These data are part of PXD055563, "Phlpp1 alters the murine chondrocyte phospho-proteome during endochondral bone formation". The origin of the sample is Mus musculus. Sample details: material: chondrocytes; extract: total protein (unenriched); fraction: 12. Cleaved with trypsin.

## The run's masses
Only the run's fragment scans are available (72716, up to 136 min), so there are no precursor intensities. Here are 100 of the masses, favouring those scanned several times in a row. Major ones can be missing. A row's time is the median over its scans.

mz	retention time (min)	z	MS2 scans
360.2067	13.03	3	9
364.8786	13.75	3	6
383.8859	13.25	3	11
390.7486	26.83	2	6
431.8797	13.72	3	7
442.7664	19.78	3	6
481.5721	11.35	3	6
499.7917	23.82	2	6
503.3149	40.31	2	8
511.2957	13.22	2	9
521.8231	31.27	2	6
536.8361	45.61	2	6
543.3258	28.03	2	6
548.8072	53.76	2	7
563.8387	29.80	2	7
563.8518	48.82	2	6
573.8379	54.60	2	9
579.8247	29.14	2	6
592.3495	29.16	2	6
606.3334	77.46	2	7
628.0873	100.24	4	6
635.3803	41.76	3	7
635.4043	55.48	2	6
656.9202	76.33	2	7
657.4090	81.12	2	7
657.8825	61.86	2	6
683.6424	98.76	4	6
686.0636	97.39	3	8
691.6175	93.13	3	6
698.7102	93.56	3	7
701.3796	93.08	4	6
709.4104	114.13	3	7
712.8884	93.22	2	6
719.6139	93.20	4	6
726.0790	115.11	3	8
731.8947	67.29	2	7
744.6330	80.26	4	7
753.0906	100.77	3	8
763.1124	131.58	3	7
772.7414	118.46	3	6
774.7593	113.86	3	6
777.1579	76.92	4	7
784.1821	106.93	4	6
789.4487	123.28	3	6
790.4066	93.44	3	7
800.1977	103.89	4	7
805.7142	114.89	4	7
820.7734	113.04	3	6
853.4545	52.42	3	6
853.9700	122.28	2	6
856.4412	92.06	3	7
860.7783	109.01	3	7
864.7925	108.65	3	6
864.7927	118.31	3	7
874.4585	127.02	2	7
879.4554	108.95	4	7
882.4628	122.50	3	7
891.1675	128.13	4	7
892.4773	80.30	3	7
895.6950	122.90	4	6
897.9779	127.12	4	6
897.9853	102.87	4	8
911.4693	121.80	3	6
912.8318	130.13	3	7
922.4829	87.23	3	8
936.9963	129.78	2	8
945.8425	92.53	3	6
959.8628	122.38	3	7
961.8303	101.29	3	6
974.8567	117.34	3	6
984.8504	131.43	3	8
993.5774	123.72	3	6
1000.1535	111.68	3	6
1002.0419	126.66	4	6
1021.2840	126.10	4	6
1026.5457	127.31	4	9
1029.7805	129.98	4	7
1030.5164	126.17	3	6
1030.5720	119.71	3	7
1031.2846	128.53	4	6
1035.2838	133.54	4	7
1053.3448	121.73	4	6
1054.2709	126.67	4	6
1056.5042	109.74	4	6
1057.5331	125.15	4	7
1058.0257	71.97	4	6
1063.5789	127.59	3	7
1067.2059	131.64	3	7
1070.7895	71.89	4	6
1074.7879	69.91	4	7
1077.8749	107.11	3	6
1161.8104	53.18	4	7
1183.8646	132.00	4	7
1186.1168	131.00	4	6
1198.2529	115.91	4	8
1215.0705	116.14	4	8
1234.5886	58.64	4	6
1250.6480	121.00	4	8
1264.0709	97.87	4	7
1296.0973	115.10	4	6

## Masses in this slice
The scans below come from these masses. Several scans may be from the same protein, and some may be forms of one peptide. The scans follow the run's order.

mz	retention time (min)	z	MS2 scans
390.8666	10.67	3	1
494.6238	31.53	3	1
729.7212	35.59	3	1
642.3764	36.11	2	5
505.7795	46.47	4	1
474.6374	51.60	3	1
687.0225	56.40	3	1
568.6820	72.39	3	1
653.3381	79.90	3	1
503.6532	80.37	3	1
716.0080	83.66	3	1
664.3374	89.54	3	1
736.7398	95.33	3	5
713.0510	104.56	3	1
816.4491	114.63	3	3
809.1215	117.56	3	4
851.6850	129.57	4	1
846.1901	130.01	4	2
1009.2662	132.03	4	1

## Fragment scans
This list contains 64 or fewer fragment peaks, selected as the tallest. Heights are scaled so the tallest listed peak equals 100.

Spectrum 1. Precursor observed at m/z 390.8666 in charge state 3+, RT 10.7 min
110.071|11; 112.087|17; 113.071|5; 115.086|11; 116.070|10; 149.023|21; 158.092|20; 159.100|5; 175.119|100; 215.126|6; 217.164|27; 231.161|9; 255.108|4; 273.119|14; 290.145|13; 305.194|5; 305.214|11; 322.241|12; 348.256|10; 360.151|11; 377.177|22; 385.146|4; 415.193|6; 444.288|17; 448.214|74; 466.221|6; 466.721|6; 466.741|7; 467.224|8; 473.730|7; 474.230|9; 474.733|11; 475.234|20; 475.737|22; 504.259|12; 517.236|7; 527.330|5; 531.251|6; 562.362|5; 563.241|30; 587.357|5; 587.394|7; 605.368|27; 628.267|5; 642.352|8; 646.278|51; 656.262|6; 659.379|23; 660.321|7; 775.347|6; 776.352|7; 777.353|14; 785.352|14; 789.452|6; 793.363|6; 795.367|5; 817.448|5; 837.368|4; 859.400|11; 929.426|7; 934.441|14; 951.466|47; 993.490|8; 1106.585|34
Top hit: [TMTpro]-RM[Oxidation]DASDR 99%
Interpreted peaks: [(112.09, "immonium R-NH3"), (158.09, "y1-NH3"), (175.12, "y1"), (231.16, "b1++"), (273.12, "y2-NH3"), (290.15, "y2"), (305.21, "whole tag"), (360.15, "y3-NH3"), (377.18, "y3"), (448.21, "y4"), (563.24, "y5"), (646.28, "y6-CH4SO"), (659.38, "b3-CH4SO"), (817.45, "b5-CH4SO")]

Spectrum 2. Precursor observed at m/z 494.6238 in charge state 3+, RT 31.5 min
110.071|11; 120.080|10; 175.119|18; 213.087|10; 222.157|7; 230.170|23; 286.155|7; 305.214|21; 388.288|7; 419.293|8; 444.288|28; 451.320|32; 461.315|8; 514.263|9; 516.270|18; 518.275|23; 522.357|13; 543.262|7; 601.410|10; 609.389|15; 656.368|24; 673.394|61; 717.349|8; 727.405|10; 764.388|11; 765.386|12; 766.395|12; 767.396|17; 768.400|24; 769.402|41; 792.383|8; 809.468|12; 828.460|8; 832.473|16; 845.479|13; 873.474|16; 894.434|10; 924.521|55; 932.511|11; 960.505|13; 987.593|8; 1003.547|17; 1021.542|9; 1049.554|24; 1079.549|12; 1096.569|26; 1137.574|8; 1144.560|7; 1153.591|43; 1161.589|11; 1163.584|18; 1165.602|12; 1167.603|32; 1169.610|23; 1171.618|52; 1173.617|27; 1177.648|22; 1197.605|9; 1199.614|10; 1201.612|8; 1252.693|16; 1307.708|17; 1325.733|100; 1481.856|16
Top hit: [TMTpro]-RPDAESAK[TMTpro] 99%
Interpreted peaks: [(305.21, "whole tag"), (451.32, "y1"), (461.32, "b1"), (516.27, "b7++"), (522.36, "y2"), (609.39, "y3"), (656.37, "b3-NH3"), (673.39, "b3"), (727.41, "b4-NH3"), (809.47, "y5"), (845.48, "a5"), (873.47, "b5"), (932.51, "a6"), (960.51, "b6"), (1021.54, "y7"), (1481.86, "p")]

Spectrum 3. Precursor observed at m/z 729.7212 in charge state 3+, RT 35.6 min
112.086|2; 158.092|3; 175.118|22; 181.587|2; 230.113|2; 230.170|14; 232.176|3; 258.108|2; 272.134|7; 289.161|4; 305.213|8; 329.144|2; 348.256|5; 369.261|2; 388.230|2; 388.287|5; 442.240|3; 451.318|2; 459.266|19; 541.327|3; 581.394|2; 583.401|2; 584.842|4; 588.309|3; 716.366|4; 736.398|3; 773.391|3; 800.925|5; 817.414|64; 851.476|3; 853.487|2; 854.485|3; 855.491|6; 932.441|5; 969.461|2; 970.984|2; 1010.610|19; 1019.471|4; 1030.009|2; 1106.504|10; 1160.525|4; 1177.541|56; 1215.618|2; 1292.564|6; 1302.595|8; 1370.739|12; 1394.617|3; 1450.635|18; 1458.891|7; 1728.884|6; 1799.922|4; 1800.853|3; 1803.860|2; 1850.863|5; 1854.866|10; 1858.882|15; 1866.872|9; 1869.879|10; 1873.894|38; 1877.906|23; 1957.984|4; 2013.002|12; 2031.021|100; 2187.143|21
Top hit: [TMTpro]-K[TMTpro]GTDASSDTQEAVNR 99%
Interpreted peaks: [(112.09, "immonium R-NH3"), (158.09, "y1-NH3"), (175.12, "y1"), (230.11, "internal TQ"), (258.11, "internal QE"), (272.13, "y2-NH3"), (289.16, "y2"), (305.21, "whole tag"), (329.14, "internal QEA"), (369.26, "b1++"), (388.23, "y3"), (442.24, "y4-NH3"), (459.27, "y4"), (541.33, "b5++"), (584.84, "b6++"), (588.31, "y5"), (716.37, "y6"), (736.40, "b9++"), (817.41, "y7"), (932.44, "y8"), (1010.61, "b4"), (1019.47, "y9"), (1106.50, "y10"), (1160.53, "y11-NH3"), (1177.54, "y11"), (1292.56, "y12"), (1370.74, "b8"), (1450.64, "y14"), (1728.88, "b11"), (1799.92, "b12"), (2187.14, "p")]

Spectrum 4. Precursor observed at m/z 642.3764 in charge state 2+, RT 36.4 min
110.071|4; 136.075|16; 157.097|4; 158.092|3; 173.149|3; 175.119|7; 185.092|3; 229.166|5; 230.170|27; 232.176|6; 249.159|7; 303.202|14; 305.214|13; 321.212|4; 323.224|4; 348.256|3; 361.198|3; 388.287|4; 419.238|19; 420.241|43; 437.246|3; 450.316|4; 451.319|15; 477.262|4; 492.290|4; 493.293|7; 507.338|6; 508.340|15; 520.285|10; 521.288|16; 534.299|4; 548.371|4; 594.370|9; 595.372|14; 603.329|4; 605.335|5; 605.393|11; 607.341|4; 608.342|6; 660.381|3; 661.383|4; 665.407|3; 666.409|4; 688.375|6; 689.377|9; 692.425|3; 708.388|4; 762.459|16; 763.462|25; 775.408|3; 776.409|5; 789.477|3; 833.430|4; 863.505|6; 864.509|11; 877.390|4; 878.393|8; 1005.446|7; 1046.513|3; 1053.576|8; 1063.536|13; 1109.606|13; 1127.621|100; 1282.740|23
Top hit: [TMTpro]-ESAPSGK[TMTpro] 55%; none of these 45%
Interpreted peaks: [(305.21, "whole tag"), (451.32, "y1"), (493.29, "a2"), (508.34, "y2"), (521.29, "b2"), (595.37, "y3"), (661.38, "a4"), (689.38, "b4"), (692.43, "y4"), (763.46, "y5"), (776.41, "b5"), (833.43, "b6")]

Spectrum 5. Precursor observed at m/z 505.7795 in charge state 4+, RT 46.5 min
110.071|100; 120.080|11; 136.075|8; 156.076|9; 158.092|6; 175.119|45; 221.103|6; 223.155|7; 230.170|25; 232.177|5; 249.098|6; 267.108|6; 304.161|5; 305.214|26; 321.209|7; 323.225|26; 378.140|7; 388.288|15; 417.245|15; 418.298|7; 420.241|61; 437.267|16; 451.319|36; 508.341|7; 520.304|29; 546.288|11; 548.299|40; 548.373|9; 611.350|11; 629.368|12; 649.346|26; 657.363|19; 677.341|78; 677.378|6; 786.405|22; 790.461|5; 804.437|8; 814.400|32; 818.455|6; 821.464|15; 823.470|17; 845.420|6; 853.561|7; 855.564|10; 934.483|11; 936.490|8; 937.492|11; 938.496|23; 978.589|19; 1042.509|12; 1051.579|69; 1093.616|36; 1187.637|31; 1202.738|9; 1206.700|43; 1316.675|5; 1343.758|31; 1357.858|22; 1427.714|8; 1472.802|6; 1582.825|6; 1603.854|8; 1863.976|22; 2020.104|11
Top hit: [TMTpro]-DQEHLDK[TMTpro]EIER 99%
Interpreted peaks: [(110.07, "immonium H"), (158.09, "y1-NH3"), (175.12, "y1"), (249.10, "internal EH-H2O"), (267.11, "internal EH"), (304.16, "y2"), (305.21, "whole tag"), (417.25, "y3"), (420.24, "b1"), (520.30, "a2"), (546.29, "y4"), (548.30, "b2"), (649.35, "a3"), (677.34, "b3"), (677.38, "internal DK[TMTpro]E"), (786.41, "a4"), (790.46, "internal LDK[TMTpro]E"), (814.40, "b4"), (978.59, "y5"), (1042.51, "b6"), (1093.62, "y6"), (1206.70, "y7"), (1343.76, "y8"), (1472.80, "y9"), (1603.85, "b8"), (2020.10, "p")]

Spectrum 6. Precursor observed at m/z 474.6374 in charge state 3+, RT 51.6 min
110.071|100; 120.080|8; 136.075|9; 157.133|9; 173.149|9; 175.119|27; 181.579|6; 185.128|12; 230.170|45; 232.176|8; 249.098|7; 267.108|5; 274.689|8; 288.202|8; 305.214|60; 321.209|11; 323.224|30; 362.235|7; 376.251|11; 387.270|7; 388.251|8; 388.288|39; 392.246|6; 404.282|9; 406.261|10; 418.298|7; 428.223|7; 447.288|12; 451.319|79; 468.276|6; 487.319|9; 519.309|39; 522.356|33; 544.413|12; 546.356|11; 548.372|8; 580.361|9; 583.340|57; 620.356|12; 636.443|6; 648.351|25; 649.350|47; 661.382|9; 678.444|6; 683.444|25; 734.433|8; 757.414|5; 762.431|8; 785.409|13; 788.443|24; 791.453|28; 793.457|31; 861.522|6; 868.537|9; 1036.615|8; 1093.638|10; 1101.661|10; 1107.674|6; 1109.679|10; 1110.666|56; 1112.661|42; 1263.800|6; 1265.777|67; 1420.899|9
Top hit: [TMTpro]-IGATPVQK[TMTpro] 60%; none of these 40%
Interpreted peaks: [(305.21, "whole tag"), (388.25, "y4++"), (418.30, "b1"), (451.32, "y1"), (546.36, "b3"), (678.44, "y3")]

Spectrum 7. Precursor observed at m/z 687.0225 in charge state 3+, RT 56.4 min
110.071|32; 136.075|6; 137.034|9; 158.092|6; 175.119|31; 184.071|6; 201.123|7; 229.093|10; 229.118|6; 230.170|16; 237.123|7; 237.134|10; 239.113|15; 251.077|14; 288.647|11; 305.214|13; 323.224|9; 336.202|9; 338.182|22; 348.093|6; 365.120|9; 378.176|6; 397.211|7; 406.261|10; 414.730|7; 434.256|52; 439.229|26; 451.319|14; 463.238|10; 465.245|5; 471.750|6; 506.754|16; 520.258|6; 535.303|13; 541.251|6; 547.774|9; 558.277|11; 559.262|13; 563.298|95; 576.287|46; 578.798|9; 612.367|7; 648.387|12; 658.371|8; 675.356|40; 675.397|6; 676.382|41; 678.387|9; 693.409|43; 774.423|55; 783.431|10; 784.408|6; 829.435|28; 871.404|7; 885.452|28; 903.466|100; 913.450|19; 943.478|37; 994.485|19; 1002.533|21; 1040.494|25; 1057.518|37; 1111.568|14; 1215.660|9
Top hit: [TMTpro]-EEIH[Oxidation]NNVEVVHTYR 90%
Interpreted peaks: [(110.07, "immonium H"), (136.08, "immonium Y"), (158.09, "y1-NH3"), (175.12, "y1"), (201.12, "internal VE-CO"), (229.09, "internal NN"), (229.12, "internal VE"), (237.13, "internal VH"), (239.11, "internal HT"), (288.65, "y4++"), (305.21, "whole tag"), (336.20, "internal VVH"), (338.18, "y2"), (406.26, "a1"), (434.26, "b1"), (439.23, "y3"), (463.24, "b5-H2O++"), (465.25, "internal EVVH"), (520.26, "b6-H2O++"), (535.30, "a2"), (558.28, "y4-H2O"), (559.26, "y4-NH3"), (563.30, "b2"), (576.29, "y4"), (578.80, "b7++"), (648.39, "a3"), (658.37, "b3-H2O"), (675.36, "y5"), (676.38, "b3"), (774.42, "y6"), (829.44, "b4"), (885.45, "y7-H2O"), (903.47, "y7"), (943.48, "b5"), (1002.53, "y8"), (1040.49, "b6-NH3"), (1057.52, "b6")]

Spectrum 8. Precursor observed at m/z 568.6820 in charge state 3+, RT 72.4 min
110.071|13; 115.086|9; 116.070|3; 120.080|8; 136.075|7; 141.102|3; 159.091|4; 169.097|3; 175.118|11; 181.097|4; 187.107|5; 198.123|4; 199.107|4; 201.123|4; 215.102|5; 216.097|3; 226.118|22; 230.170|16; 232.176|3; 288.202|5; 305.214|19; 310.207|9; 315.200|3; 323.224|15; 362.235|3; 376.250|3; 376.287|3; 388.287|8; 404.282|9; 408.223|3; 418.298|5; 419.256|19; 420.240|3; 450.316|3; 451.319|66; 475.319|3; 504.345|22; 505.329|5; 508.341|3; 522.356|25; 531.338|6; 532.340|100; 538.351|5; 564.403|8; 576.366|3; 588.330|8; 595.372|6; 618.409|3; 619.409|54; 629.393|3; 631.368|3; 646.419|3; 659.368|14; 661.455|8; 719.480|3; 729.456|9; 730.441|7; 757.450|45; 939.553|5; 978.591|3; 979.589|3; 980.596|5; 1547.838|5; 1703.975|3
Top hit: [TMTpro]-GGLPQISQPAK[TMTpro] 99%
Interpreted peaks: [(141.10, "internal PA-CO"), (169.10, "internal PA"), (198.12, "internal PQ-CO"), (201.12, "internal IS"), (216.10, "internal SQ"), (226.12, "internal PQ"), (305.21, "whole tag"), (310.21, "y3++"), (362.24, "b1"), (419.26, "b2"), (451.32, "y1"), (504.35, "a3"), (505.33, "y2-NH3"), (522.36, "y2"), (532.34, "b3"), (619.41, "y3"), (629.39, "b4"), (729.46, "y4-H2O"), (730.44, "y4-NH3"), (757.45, "b5"), (939.55, "b7-H2O")]

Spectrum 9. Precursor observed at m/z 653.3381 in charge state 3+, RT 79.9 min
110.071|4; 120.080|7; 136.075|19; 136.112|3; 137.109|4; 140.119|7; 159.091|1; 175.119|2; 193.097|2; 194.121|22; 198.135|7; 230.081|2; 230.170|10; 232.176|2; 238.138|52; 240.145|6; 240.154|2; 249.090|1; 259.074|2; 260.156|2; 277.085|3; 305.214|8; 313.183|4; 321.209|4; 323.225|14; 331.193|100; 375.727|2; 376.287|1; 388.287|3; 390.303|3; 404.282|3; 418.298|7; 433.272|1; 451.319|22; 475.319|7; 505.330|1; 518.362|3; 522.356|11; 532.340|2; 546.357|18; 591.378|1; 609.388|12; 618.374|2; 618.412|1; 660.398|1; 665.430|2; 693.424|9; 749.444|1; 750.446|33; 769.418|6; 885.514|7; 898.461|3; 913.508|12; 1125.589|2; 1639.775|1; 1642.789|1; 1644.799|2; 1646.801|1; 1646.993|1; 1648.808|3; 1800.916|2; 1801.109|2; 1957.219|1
Top hit: [TMTpro]-IGAFGYM[Oxidation]EC[Carbamidomethyl]SAK[TMTpro] 99%
Interpreted peaks: [(120.08, "immonium F"), (136.08, "immonium Y"), (305.21, "whole tag"), (390.30, "a1"), (418.30, "b1"), (451.32, "y1"), (475.32, "b2"), (505.33, "y2-NH3"), (518.36, "a3"), (522.36, "y2"), (546.36, "b3"), (591.38, "y3-H2O"), (609.39, "y3"), (665.43, "a4"), (693.42, "b4"), (750.45, "b5"), (769.42, "y4"), (885.51, "a6"), (898.46, "y5"), (913.51, "b6"), (1125.59, "b8-CH4SO")]

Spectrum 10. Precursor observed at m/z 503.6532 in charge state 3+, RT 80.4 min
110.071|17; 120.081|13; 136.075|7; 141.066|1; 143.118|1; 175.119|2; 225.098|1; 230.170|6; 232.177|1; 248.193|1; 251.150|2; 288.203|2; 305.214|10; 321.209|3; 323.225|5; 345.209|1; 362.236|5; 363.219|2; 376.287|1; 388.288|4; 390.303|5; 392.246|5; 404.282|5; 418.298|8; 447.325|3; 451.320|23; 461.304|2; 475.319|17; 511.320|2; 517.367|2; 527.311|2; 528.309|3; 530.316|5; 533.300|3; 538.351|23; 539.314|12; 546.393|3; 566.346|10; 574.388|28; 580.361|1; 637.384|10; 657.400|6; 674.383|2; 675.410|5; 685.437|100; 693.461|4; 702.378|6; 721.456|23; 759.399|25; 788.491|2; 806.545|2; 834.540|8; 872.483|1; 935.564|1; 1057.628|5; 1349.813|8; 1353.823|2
Top hit: [TMTpro]-GLVFLHSK[TMTpro] 99%
Interpreted peaks: [(110.07, "immonium H"), (120.08, "immonium F"), (305.21, "whole tag"), (362.24, "b1"), (447.33, "a2"), (451.32, "y1"), (475.32, "b2"), (538.35, "y2"), (546.39, "a3"), (574.39, "b3"), (657.40, "y3-H2O"), (675.41, "y3"), (693.46, "a4"), (721.46, "b4"), (788.49, "y4"), (806.55, "a5"), (834.54, "b5"), (935.56, "y5")]

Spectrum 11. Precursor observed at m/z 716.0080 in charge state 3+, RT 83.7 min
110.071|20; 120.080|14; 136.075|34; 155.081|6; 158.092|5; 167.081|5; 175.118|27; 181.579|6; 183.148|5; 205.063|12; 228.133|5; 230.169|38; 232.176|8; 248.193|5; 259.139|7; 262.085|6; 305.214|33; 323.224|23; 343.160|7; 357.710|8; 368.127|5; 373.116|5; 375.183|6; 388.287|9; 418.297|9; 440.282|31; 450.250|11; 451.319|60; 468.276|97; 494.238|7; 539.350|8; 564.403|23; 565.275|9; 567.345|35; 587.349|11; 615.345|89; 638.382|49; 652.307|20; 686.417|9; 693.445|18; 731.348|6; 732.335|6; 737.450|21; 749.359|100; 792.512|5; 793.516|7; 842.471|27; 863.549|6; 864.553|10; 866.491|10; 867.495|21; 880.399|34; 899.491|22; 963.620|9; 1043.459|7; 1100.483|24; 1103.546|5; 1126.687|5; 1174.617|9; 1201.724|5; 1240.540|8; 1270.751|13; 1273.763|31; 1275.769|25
Top hit: [TMTpro]-YFVQGM[Oxidation]GYMPSASMTR 99%
Interpreted peaks: [(120.08, "immonium F"), (136.08, "immonium Y"), (158.09, "y1-NH3"), (175.12, "y1"), (205.06, "internal GM[Oxidation]"), (228.13, "internal VQ"), (259.14, "y2-NH3"), (262.09, "internal GM[Oxidation]G"), (305.21, "whole tag"), (343.16, "internal PSAS"), (368.13, "internal M[Oxidation]GY"), (375.18, "y7++"), (440.28, "a1"), (468.28, "b1"), (494.24, "y4"), (565.28, "y5"), (587.35, "a2"), (615.35, "b2"), (652.31, "y6"), (686.42, "a3"), (731.35, "y7-H2O"), (732.34, "y7-NH3"), (749.36, "y7"), (842.47, "b4"), (880.40, "y8"), (899.49, "b5"), (1043.46, "y9"), (1100.48, "y10"), (1103.55, "b7"), (1240.54, "y12-CH4SO")]

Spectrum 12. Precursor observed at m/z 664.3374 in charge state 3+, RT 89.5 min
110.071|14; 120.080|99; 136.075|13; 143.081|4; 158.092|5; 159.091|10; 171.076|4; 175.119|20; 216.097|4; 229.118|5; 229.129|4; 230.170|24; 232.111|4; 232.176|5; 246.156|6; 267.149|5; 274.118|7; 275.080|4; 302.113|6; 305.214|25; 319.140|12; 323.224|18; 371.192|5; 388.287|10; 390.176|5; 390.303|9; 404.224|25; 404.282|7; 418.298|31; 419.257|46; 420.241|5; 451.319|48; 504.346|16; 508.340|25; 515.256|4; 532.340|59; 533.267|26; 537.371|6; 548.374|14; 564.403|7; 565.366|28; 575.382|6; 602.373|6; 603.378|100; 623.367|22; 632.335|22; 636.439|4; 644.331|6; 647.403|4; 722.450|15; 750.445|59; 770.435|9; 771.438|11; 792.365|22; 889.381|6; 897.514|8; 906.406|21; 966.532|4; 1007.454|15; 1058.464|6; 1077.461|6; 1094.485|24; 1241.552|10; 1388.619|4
Top hit: [TMTpro]-NIAFFSTNC[Carbamidomethyl]VEGTAR 99%
Interpreted peaks: [(120.08, "immonium F"), (158.09, "y1-NH3"), (175.12, "y1"), (216.10, "internal TN"), (229.12, "internal VE"), (229.13, "y2-NH3"), (246.16, "y2"), (275.08, "internal NC[Carbamidomethyl]"), (305.21, "whole tag"), (404.22, "y4"), (419.26, "b1"), (504.35, "a2"), (515.26, "y5-H2O"), (532.34, "b2"), (533.27, "y5"), (575.38, "a3"), (603.38, "b3"), (632.34, "y6"), (722.45, "a4"), (750.45, "b4"), (792.37, "y7"), (889.38, "y8-NH3"), (897.51, "b5"), (906.41, "y8"), (966.53, "b6-H2O"), (1007.45, "y9"), (1077.46, "y10-NH3"), (1094.49, "y10"), (1241.55, "y11"), (1388.62, "y12")]

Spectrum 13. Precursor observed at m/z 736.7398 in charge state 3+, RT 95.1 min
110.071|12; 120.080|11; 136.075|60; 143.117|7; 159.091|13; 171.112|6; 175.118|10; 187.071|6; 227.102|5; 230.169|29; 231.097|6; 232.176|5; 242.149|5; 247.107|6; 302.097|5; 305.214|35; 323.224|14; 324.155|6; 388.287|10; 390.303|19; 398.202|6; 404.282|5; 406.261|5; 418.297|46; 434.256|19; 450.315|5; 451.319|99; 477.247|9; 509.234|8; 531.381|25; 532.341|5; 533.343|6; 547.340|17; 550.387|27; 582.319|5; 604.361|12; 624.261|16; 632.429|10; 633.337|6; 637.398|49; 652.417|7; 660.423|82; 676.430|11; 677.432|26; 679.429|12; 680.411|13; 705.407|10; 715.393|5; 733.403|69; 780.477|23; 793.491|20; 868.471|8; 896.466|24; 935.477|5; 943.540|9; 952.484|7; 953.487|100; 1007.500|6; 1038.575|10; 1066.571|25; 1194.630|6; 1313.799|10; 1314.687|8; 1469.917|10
Top hit: [TMTpro]-ELGEYGLQAYTEVK[TMTpro] 99%
Interpreted peaks: [(136.08, "immonium Y"), (143.12, "internal LG-CO"), (171.11, "internal LG"), (187.07, "internal GE"), (231.10, "internal TE"), (242.15, "internal LQ"), (305.21, "whole tag"), (406.26, "a1"), (434.26, "b1"), (451.32, "y1"), (547.34, "b2"), (550.39, "y2"), (604.36, "b3"), (679.43, "y3"), (705.41, "a4"), (715.39, "b4-H2O"), (733.40, "b4"), (780.48, "y4"), (868.47, "a5"), (896.47, "b5"), (935.48, "b6-H2O"), (943.54, "y5"), (953.49, "b6"), (1038.58, "a7"), (1066.57, "b7"), (1194.63, "b8")]

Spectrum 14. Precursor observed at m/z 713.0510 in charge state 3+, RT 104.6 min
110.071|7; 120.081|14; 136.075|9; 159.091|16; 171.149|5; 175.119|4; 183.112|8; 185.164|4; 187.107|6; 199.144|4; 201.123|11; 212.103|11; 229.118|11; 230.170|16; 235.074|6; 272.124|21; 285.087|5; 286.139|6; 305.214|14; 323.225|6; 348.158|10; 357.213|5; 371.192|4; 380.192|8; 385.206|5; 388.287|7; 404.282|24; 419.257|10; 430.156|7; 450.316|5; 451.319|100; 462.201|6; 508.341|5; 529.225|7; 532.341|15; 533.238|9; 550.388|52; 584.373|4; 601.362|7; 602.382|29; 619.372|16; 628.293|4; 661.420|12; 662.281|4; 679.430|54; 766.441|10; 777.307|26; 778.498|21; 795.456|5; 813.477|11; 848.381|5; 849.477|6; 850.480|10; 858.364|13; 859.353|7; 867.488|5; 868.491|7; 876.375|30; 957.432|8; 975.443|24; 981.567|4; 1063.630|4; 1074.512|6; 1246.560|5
Top hit: M[Oxidation]SINAEDVVVGDLVEVK[TMTpro] 99%
Interpreted peaks: [(171.15, "internal VV-CO"), (183.11, "internal SI-H2O"), (199.14, "internal VV"), (201.12, "internal SI"), (229.12, "internal DL"), (235.07, "b2"), (272.12, "internal VGD"), (286.14, "internal GDL"), (305.21, "whole tag"), (348.16, "b3"), (371.19, "internal VVGD"), (385.21, "internal VGDL"), (430.16, "internal NAED"), (451.32, "y1"), (462.20, "b4"), (533.24, "b5"), (550.39, "y2"), (661.42, "y3-H2O"), (662.28, "b6"), (679.43, "y3"), (777.31, "b7"), (778.50, "y4"), (848.38, "a8"), (858.36, "b8-H2O"), (859.35, "b8-NH3"), (876.38, "b8"), (957.43, "b9-H2O"), (975.44, "b9"), (1063.63, "y7"), (1074.51, "b10"), (1246.56, "b12")]

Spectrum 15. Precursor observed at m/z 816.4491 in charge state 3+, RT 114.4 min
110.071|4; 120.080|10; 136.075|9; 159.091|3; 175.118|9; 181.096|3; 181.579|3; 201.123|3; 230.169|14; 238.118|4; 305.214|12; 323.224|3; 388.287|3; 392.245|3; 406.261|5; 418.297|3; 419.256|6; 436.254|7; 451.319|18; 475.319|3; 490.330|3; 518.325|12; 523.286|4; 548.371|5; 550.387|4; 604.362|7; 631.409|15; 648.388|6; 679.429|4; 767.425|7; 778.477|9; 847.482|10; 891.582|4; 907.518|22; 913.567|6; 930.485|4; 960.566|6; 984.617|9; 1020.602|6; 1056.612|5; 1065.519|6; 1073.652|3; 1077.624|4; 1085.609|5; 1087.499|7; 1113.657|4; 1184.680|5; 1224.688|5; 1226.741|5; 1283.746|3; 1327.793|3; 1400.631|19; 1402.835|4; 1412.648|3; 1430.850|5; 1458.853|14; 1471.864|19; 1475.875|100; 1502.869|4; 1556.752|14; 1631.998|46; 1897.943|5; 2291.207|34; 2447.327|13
Top hit: [TMTpro]-MSINAEDVVVGDLVEVK[TMTpro] with a sodium ion in place of a proton (+21.982 Da) (unlocalised) 40%; none of these 60%
Interpreted peaks: [(305.21, "whole tag"), (436.25, "b1"), (451.32, "y1"), (523.29, "b2"), (550.39, "y2"), (679.43, "y3"), (891.58, "y5"), (1065.52, "b7"), (1085.61, "y7"), (1184.68, "y8"), (1283.75, "y9"), (1556.75, "b12"), (1897.94, "b15"), (2447.33, "p")]

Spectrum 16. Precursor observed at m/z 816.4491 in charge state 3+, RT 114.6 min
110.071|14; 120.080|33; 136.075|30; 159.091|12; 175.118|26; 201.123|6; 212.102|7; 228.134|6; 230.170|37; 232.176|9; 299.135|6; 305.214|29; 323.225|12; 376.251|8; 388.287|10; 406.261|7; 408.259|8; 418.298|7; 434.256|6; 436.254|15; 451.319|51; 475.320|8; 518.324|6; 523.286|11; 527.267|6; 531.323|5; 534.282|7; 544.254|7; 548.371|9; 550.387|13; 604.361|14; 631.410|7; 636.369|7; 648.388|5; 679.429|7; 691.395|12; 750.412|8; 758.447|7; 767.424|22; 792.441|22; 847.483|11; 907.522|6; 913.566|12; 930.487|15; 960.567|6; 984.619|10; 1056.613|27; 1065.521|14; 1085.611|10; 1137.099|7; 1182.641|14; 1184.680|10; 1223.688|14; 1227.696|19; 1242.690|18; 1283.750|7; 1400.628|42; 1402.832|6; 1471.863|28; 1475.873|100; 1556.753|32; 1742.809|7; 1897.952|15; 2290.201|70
Top hit: no reliable match

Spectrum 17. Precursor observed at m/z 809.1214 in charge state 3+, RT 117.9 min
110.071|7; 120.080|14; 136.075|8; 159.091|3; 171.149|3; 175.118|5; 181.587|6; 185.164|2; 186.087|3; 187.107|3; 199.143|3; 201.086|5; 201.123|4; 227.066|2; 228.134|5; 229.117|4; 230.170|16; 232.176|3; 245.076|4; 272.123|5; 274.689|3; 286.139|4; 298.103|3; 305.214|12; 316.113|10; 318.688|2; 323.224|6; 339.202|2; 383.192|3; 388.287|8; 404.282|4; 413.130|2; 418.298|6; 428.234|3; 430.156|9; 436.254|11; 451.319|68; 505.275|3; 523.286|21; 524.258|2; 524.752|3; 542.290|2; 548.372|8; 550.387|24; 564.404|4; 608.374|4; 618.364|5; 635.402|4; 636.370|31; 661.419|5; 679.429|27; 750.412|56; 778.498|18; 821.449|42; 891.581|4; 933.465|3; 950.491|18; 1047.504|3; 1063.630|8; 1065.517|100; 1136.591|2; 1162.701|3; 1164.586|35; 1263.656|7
Compared with scan 14, the neutral mass is about 288.21 Da heavier. Shared peaks include scan 14's y1, y2, y3, y4 and y7. Moved by the same mass: that scan's b2 to 523.29, b3 to 636.37, b4 to 750.41, b5 to 821.45, b6 to 950.49.
Top hit: [TMTpro]-MSINAEDVVVGDLVEVK[TMTpro] 99%
Interpreted peaks: [(171.15, "internal VV-CO"), (186.09, "internal NA"), (199.14, "internal VV"), (201.09, "internal AE"), (201.12, "internal SI"), (227.07, "internal ED-H2O"), (228.13, "internal IN"), (229.12, "internal DL"), (245.08, "internal ED"), (272.12, "internal VGD"), (286.14, "internal GDL"), (298.10, "internal AED-H2O"), (305.21, "whole tag"), (316.11, "internal AED"), (430.16, "internal NAED"), (436.25, "b1"), (451.32, "y1"), (505.28, "b2-H2O"), (523.29, "b2"), (550.39, "y2"), (608.37, "a3"), (618.36, "b3-H2O"), (636.37, "b3"), (661.42, "y3-H2O"), (679.43, "y3"), (750.41, "b4"), (778.50, "y4"), (821.45, "b5"), (891.58, "y5"), (933.47, "b6-NH3"), (950.49, "b6"), (1047.50, "b7-H2O"), (1063.63, "y7"), (1065.52, "b7"), (1136.59, "a8"), (1162.70, "y8"), (1164.59, "b8"), (1263.66, "b9")]

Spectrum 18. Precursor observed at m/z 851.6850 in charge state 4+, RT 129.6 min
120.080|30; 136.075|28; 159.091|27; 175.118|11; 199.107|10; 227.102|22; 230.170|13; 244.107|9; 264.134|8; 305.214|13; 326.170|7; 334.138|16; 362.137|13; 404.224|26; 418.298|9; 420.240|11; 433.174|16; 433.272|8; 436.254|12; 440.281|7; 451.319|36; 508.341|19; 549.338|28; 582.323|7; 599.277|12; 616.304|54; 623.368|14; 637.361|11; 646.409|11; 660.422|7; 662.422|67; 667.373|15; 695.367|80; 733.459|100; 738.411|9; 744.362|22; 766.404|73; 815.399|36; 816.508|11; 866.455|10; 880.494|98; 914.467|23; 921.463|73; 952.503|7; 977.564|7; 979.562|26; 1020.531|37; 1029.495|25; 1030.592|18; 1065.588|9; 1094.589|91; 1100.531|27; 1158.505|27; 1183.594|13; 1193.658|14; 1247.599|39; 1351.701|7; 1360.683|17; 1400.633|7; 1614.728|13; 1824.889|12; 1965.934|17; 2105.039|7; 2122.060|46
Top hit: [TMTpro]-DQFPEVYVPTVFENYVADIEVDGK[TMTpro] and a sodium ion in place of a proton (+21.982 Da), position not fixed by the fragments 40%; none of these 60%
Interpreted peaks: [(120.08, "immonium F"), (136.08, "immonium Y"), (305.21, "whole tag"), (326.17, "internal PEV"), (420.24, "b1"), (451.32, "y1"), (508.34, "y2"), (623.37, "y3"), (667.37, "a3"), (695.37, "b3"), (921.46, "b5"), (1020.53, "b6"), (1183.59, "b7"), (1824.89, "y13"), (2105.04, "y16-NH3"), (2122.06, "y16")]

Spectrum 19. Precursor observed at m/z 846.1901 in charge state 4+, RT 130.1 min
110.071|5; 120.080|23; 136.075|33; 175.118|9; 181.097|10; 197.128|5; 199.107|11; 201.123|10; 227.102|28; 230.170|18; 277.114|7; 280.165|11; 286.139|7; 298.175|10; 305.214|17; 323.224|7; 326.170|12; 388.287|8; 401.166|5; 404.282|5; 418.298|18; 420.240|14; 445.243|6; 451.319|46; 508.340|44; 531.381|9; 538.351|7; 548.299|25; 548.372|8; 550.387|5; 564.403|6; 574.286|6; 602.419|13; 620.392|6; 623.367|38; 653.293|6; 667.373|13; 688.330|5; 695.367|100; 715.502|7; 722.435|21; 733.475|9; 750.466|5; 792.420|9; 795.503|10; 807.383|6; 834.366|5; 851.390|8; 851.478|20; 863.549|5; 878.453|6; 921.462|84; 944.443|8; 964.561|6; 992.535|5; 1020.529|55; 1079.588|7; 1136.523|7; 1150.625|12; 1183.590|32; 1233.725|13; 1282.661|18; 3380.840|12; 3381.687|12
Top hit: [TMTpro]-DQFPEVYVPTVFENYVADIEVDGK[TMTpro] 99%
Interpreted peaks: [(120.08, "immonium F"), (136.08, "immonium Y"), (181.10, "internal PT-H2O"), (197.13, "internal VP"), (199.11, "internal PT"), (201.12, "internal TV"), (227.10, "internal PE"), (280.17, "internal VPT-H2O"), (286.14, "internal VAD"), (298.18, "internal VPT"), (305.21, "whole tag"), (326.17, "internal PEV"), (401.17, "internal EVDG"), (420.24, "b1"), (445.24, "internal PTVF"), (451.32, "y1"), (508.34, "y2"), (548.30, "b2"), (574.29, "internal PTVFE"), (623.37, "y3"), (667.37, "a3"), (688.33, "internal PTVFEN"), (695.37, "b3"), (722.44, "y4"), (792.42, "b4"), (851.48, "y5"), (921.46, "b5"), (964.56, "y6"), (992.54, "a6"), (1020.53, "b6"), (1079.59, "y7"), (1150.63, "y8"), (1183.59, "b7"), (1282.66, "b8")]

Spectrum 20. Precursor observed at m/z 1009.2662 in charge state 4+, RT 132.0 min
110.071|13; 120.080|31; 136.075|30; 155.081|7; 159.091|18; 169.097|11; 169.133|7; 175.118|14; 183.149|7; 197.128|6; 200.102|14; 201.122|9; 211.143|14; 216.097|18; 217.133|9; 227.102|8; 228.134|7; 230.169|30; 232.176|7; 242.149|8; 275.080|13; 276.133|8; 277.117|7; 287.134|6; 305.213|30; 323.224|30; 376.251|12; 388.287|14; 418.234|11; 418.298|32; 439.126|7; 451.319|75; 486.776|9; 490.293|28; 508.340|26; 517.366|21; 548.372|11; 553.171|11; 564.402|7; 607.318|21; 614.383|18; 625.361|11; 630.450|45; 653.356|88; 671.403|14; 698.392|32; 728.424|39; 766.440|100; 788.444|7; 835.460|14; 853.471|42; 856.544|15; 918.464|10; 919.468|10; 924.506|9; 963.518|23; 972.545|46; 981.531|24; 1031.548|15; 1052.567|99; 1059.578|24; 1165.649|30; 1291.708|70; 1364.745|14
Top hit: [TMTpro]-ANYLSQALQAGTVWINC[Carbamidomethyl]YDVFGAQSPFGGYK[TMTpro] 99%
Interpreted peaks: [(120.08, "immonium F"), (136.08, "immonium Y"), (159.09, "immonium W"), (200.10, "internal QA"), (201.12, "internal LS"), (216.10, "internal SQ"), (228.13, "internal IN"), (242.15, "internal LQ"), (275.08, "internal NC[Carbamidomethyl]"), (276.13, "internal FGA"), (287.13, "internal SQA"), (305.21, "whole tag"), (376.25, "b1"), (439.13, "internal C[Carbamidomethyl]YD"), (451.32, "y1"), (486.78, "y6++"), (490.29, "b2"), (553.17, "internal NC[Carbamidomethyl]YD"), (614.38, "y2"), (625.36, "a3"), (653.36, "b3"), (671.40, "y3"), (728.42, "y4"), (766.44, "b4"), (835.46, "b5-H2O"), (853.47, "b5"), (963.52, "b6-H2O"), (972.55, "y6"), (981.53, "b6"), (1052.57, "b7"), (1059.58, "y7"), (1165.65, "b8"), (1364.75, "b10")]

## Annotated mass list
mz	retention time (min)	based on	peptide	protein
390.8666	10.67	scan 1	[TMTpro]-RM[Oxidation]DASDR	Aldh2
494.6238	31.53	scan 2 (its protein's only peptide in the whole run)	[TMTpro]-RPDAESAK[TMTpro]	Exog (rests on one peptide)
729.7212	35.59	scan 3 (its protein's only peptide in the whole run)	[TMTpro]-K[TMTpro]GTDASSDTQEAVNR	Polr1g (rests on one peptide)
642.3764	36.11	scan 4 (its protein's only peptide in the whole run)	[TMTpro]-ESAPSGK[TMTpro] (uncertain)	Akap5, if the peptide is right (rests on one peptide)
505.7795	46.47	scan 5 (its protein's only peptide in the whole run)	[TMTpro]-DQEHLDK[TMTpro]EIER	Pdrg1 (rests on one peptide)
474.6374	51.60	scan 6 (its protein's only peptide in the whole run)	[TMTpro]-IGATPVQK[TMTpro] (uncertain)	Cep63, if the peptide is right (rests on one peptide)
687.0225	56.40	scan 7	[TMTpro]-EEIH[Oxidation]NNVEVVHTYR	Ndrg1
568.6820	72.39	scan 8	[TMTpro]-GGLPQISQPAK[TMTpro]	Ndrg1
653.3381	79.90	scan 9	[TMTpro]-IGAFGYM[Oxidation]EC[Carbamidomethyl]SAK[TMTpro]	Rhoa
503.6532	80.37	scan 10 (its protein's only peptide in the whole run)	[TMTpro]-GLVFLHSK[TMTpro]	Predicted gene, 55359 (A0A2I3BQS8) (rests on one peptide)
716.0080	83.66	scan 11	[TMTpro]-YFVQGM[Oxidation]GYMPSASMTR	Ndrg1
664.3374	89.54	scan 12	[TMTpro]-NIAFFSTNC[Carbamidomethyl]VEGTAR	Atp1a1
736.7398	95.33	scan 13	[TMTpro]-ELGEYGLQAYTEVK[TMTpro]	Aldh2
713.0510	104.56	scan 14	M[Oxidation]SINAEDVVVGDLVEVK[TMTpro]	Atp1a1
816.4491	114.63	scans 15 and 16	[TMTpro]-MSINAEDVVVGDLVEVK[TMTpro] and a sodium ion in place of a proton (+21.982 Da), position not fixed by the fragments (only a guess)	Atp1a1, if the peptide is right
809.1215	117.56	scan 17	[TMTpro]-MSINAEDVVVGDLVEVK[TMTpro]	Atp1a1
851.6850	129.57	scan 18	[TMTpro]-DQFPEVYVPTVFENYVADIEVDGK[TMTpro] with a sodium ion in place of a proton (+21.982 Da) (unlocalised) (only a guess)	Rhoa, if the peptide is right
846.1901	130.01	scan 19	[TMTpro]-DQFPEVYVPTVFENYVADIEVDGK[TMTpro]	Rhoa
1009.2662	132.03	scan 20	[TMTpro]-ANYLSQALQAGTVWINC[Carbamidomethyl]YDVFGAQSPFGGYK[TMTpro]	Aldh2

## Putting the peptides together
- Scans 1, 13 and 20: 3 peptides of Aldehyde dehydrogenase, mitochondrial (Aldh2, P47738). These scans cover residues 97-103, 458-488 and 495-508 of its 519 residues.
- Scans 7, 8 and 11: 3 peptides of Protein NDRG1 (Ndrg1, Q62433). These scans cover residues 199-212, 290-300 and 307-322 of its 394 residues.
- Scans 9 and 19: 2 peptides of Transforming protein RhoA (Rhoa, Q9QUI0). These scans cover residues 28-51 and 151-162 of its 193 residues. Scan 18 may belong here too.
- Scans 12, 14 and 17: 2 peptides of Sodium/potassium-transporting ATPase subunit alpha-1 (Atp1a1, Q8VDN2). These scans cover residues 178-194 and 241-255 of its 1023 residues. Scan 15 may belong here too.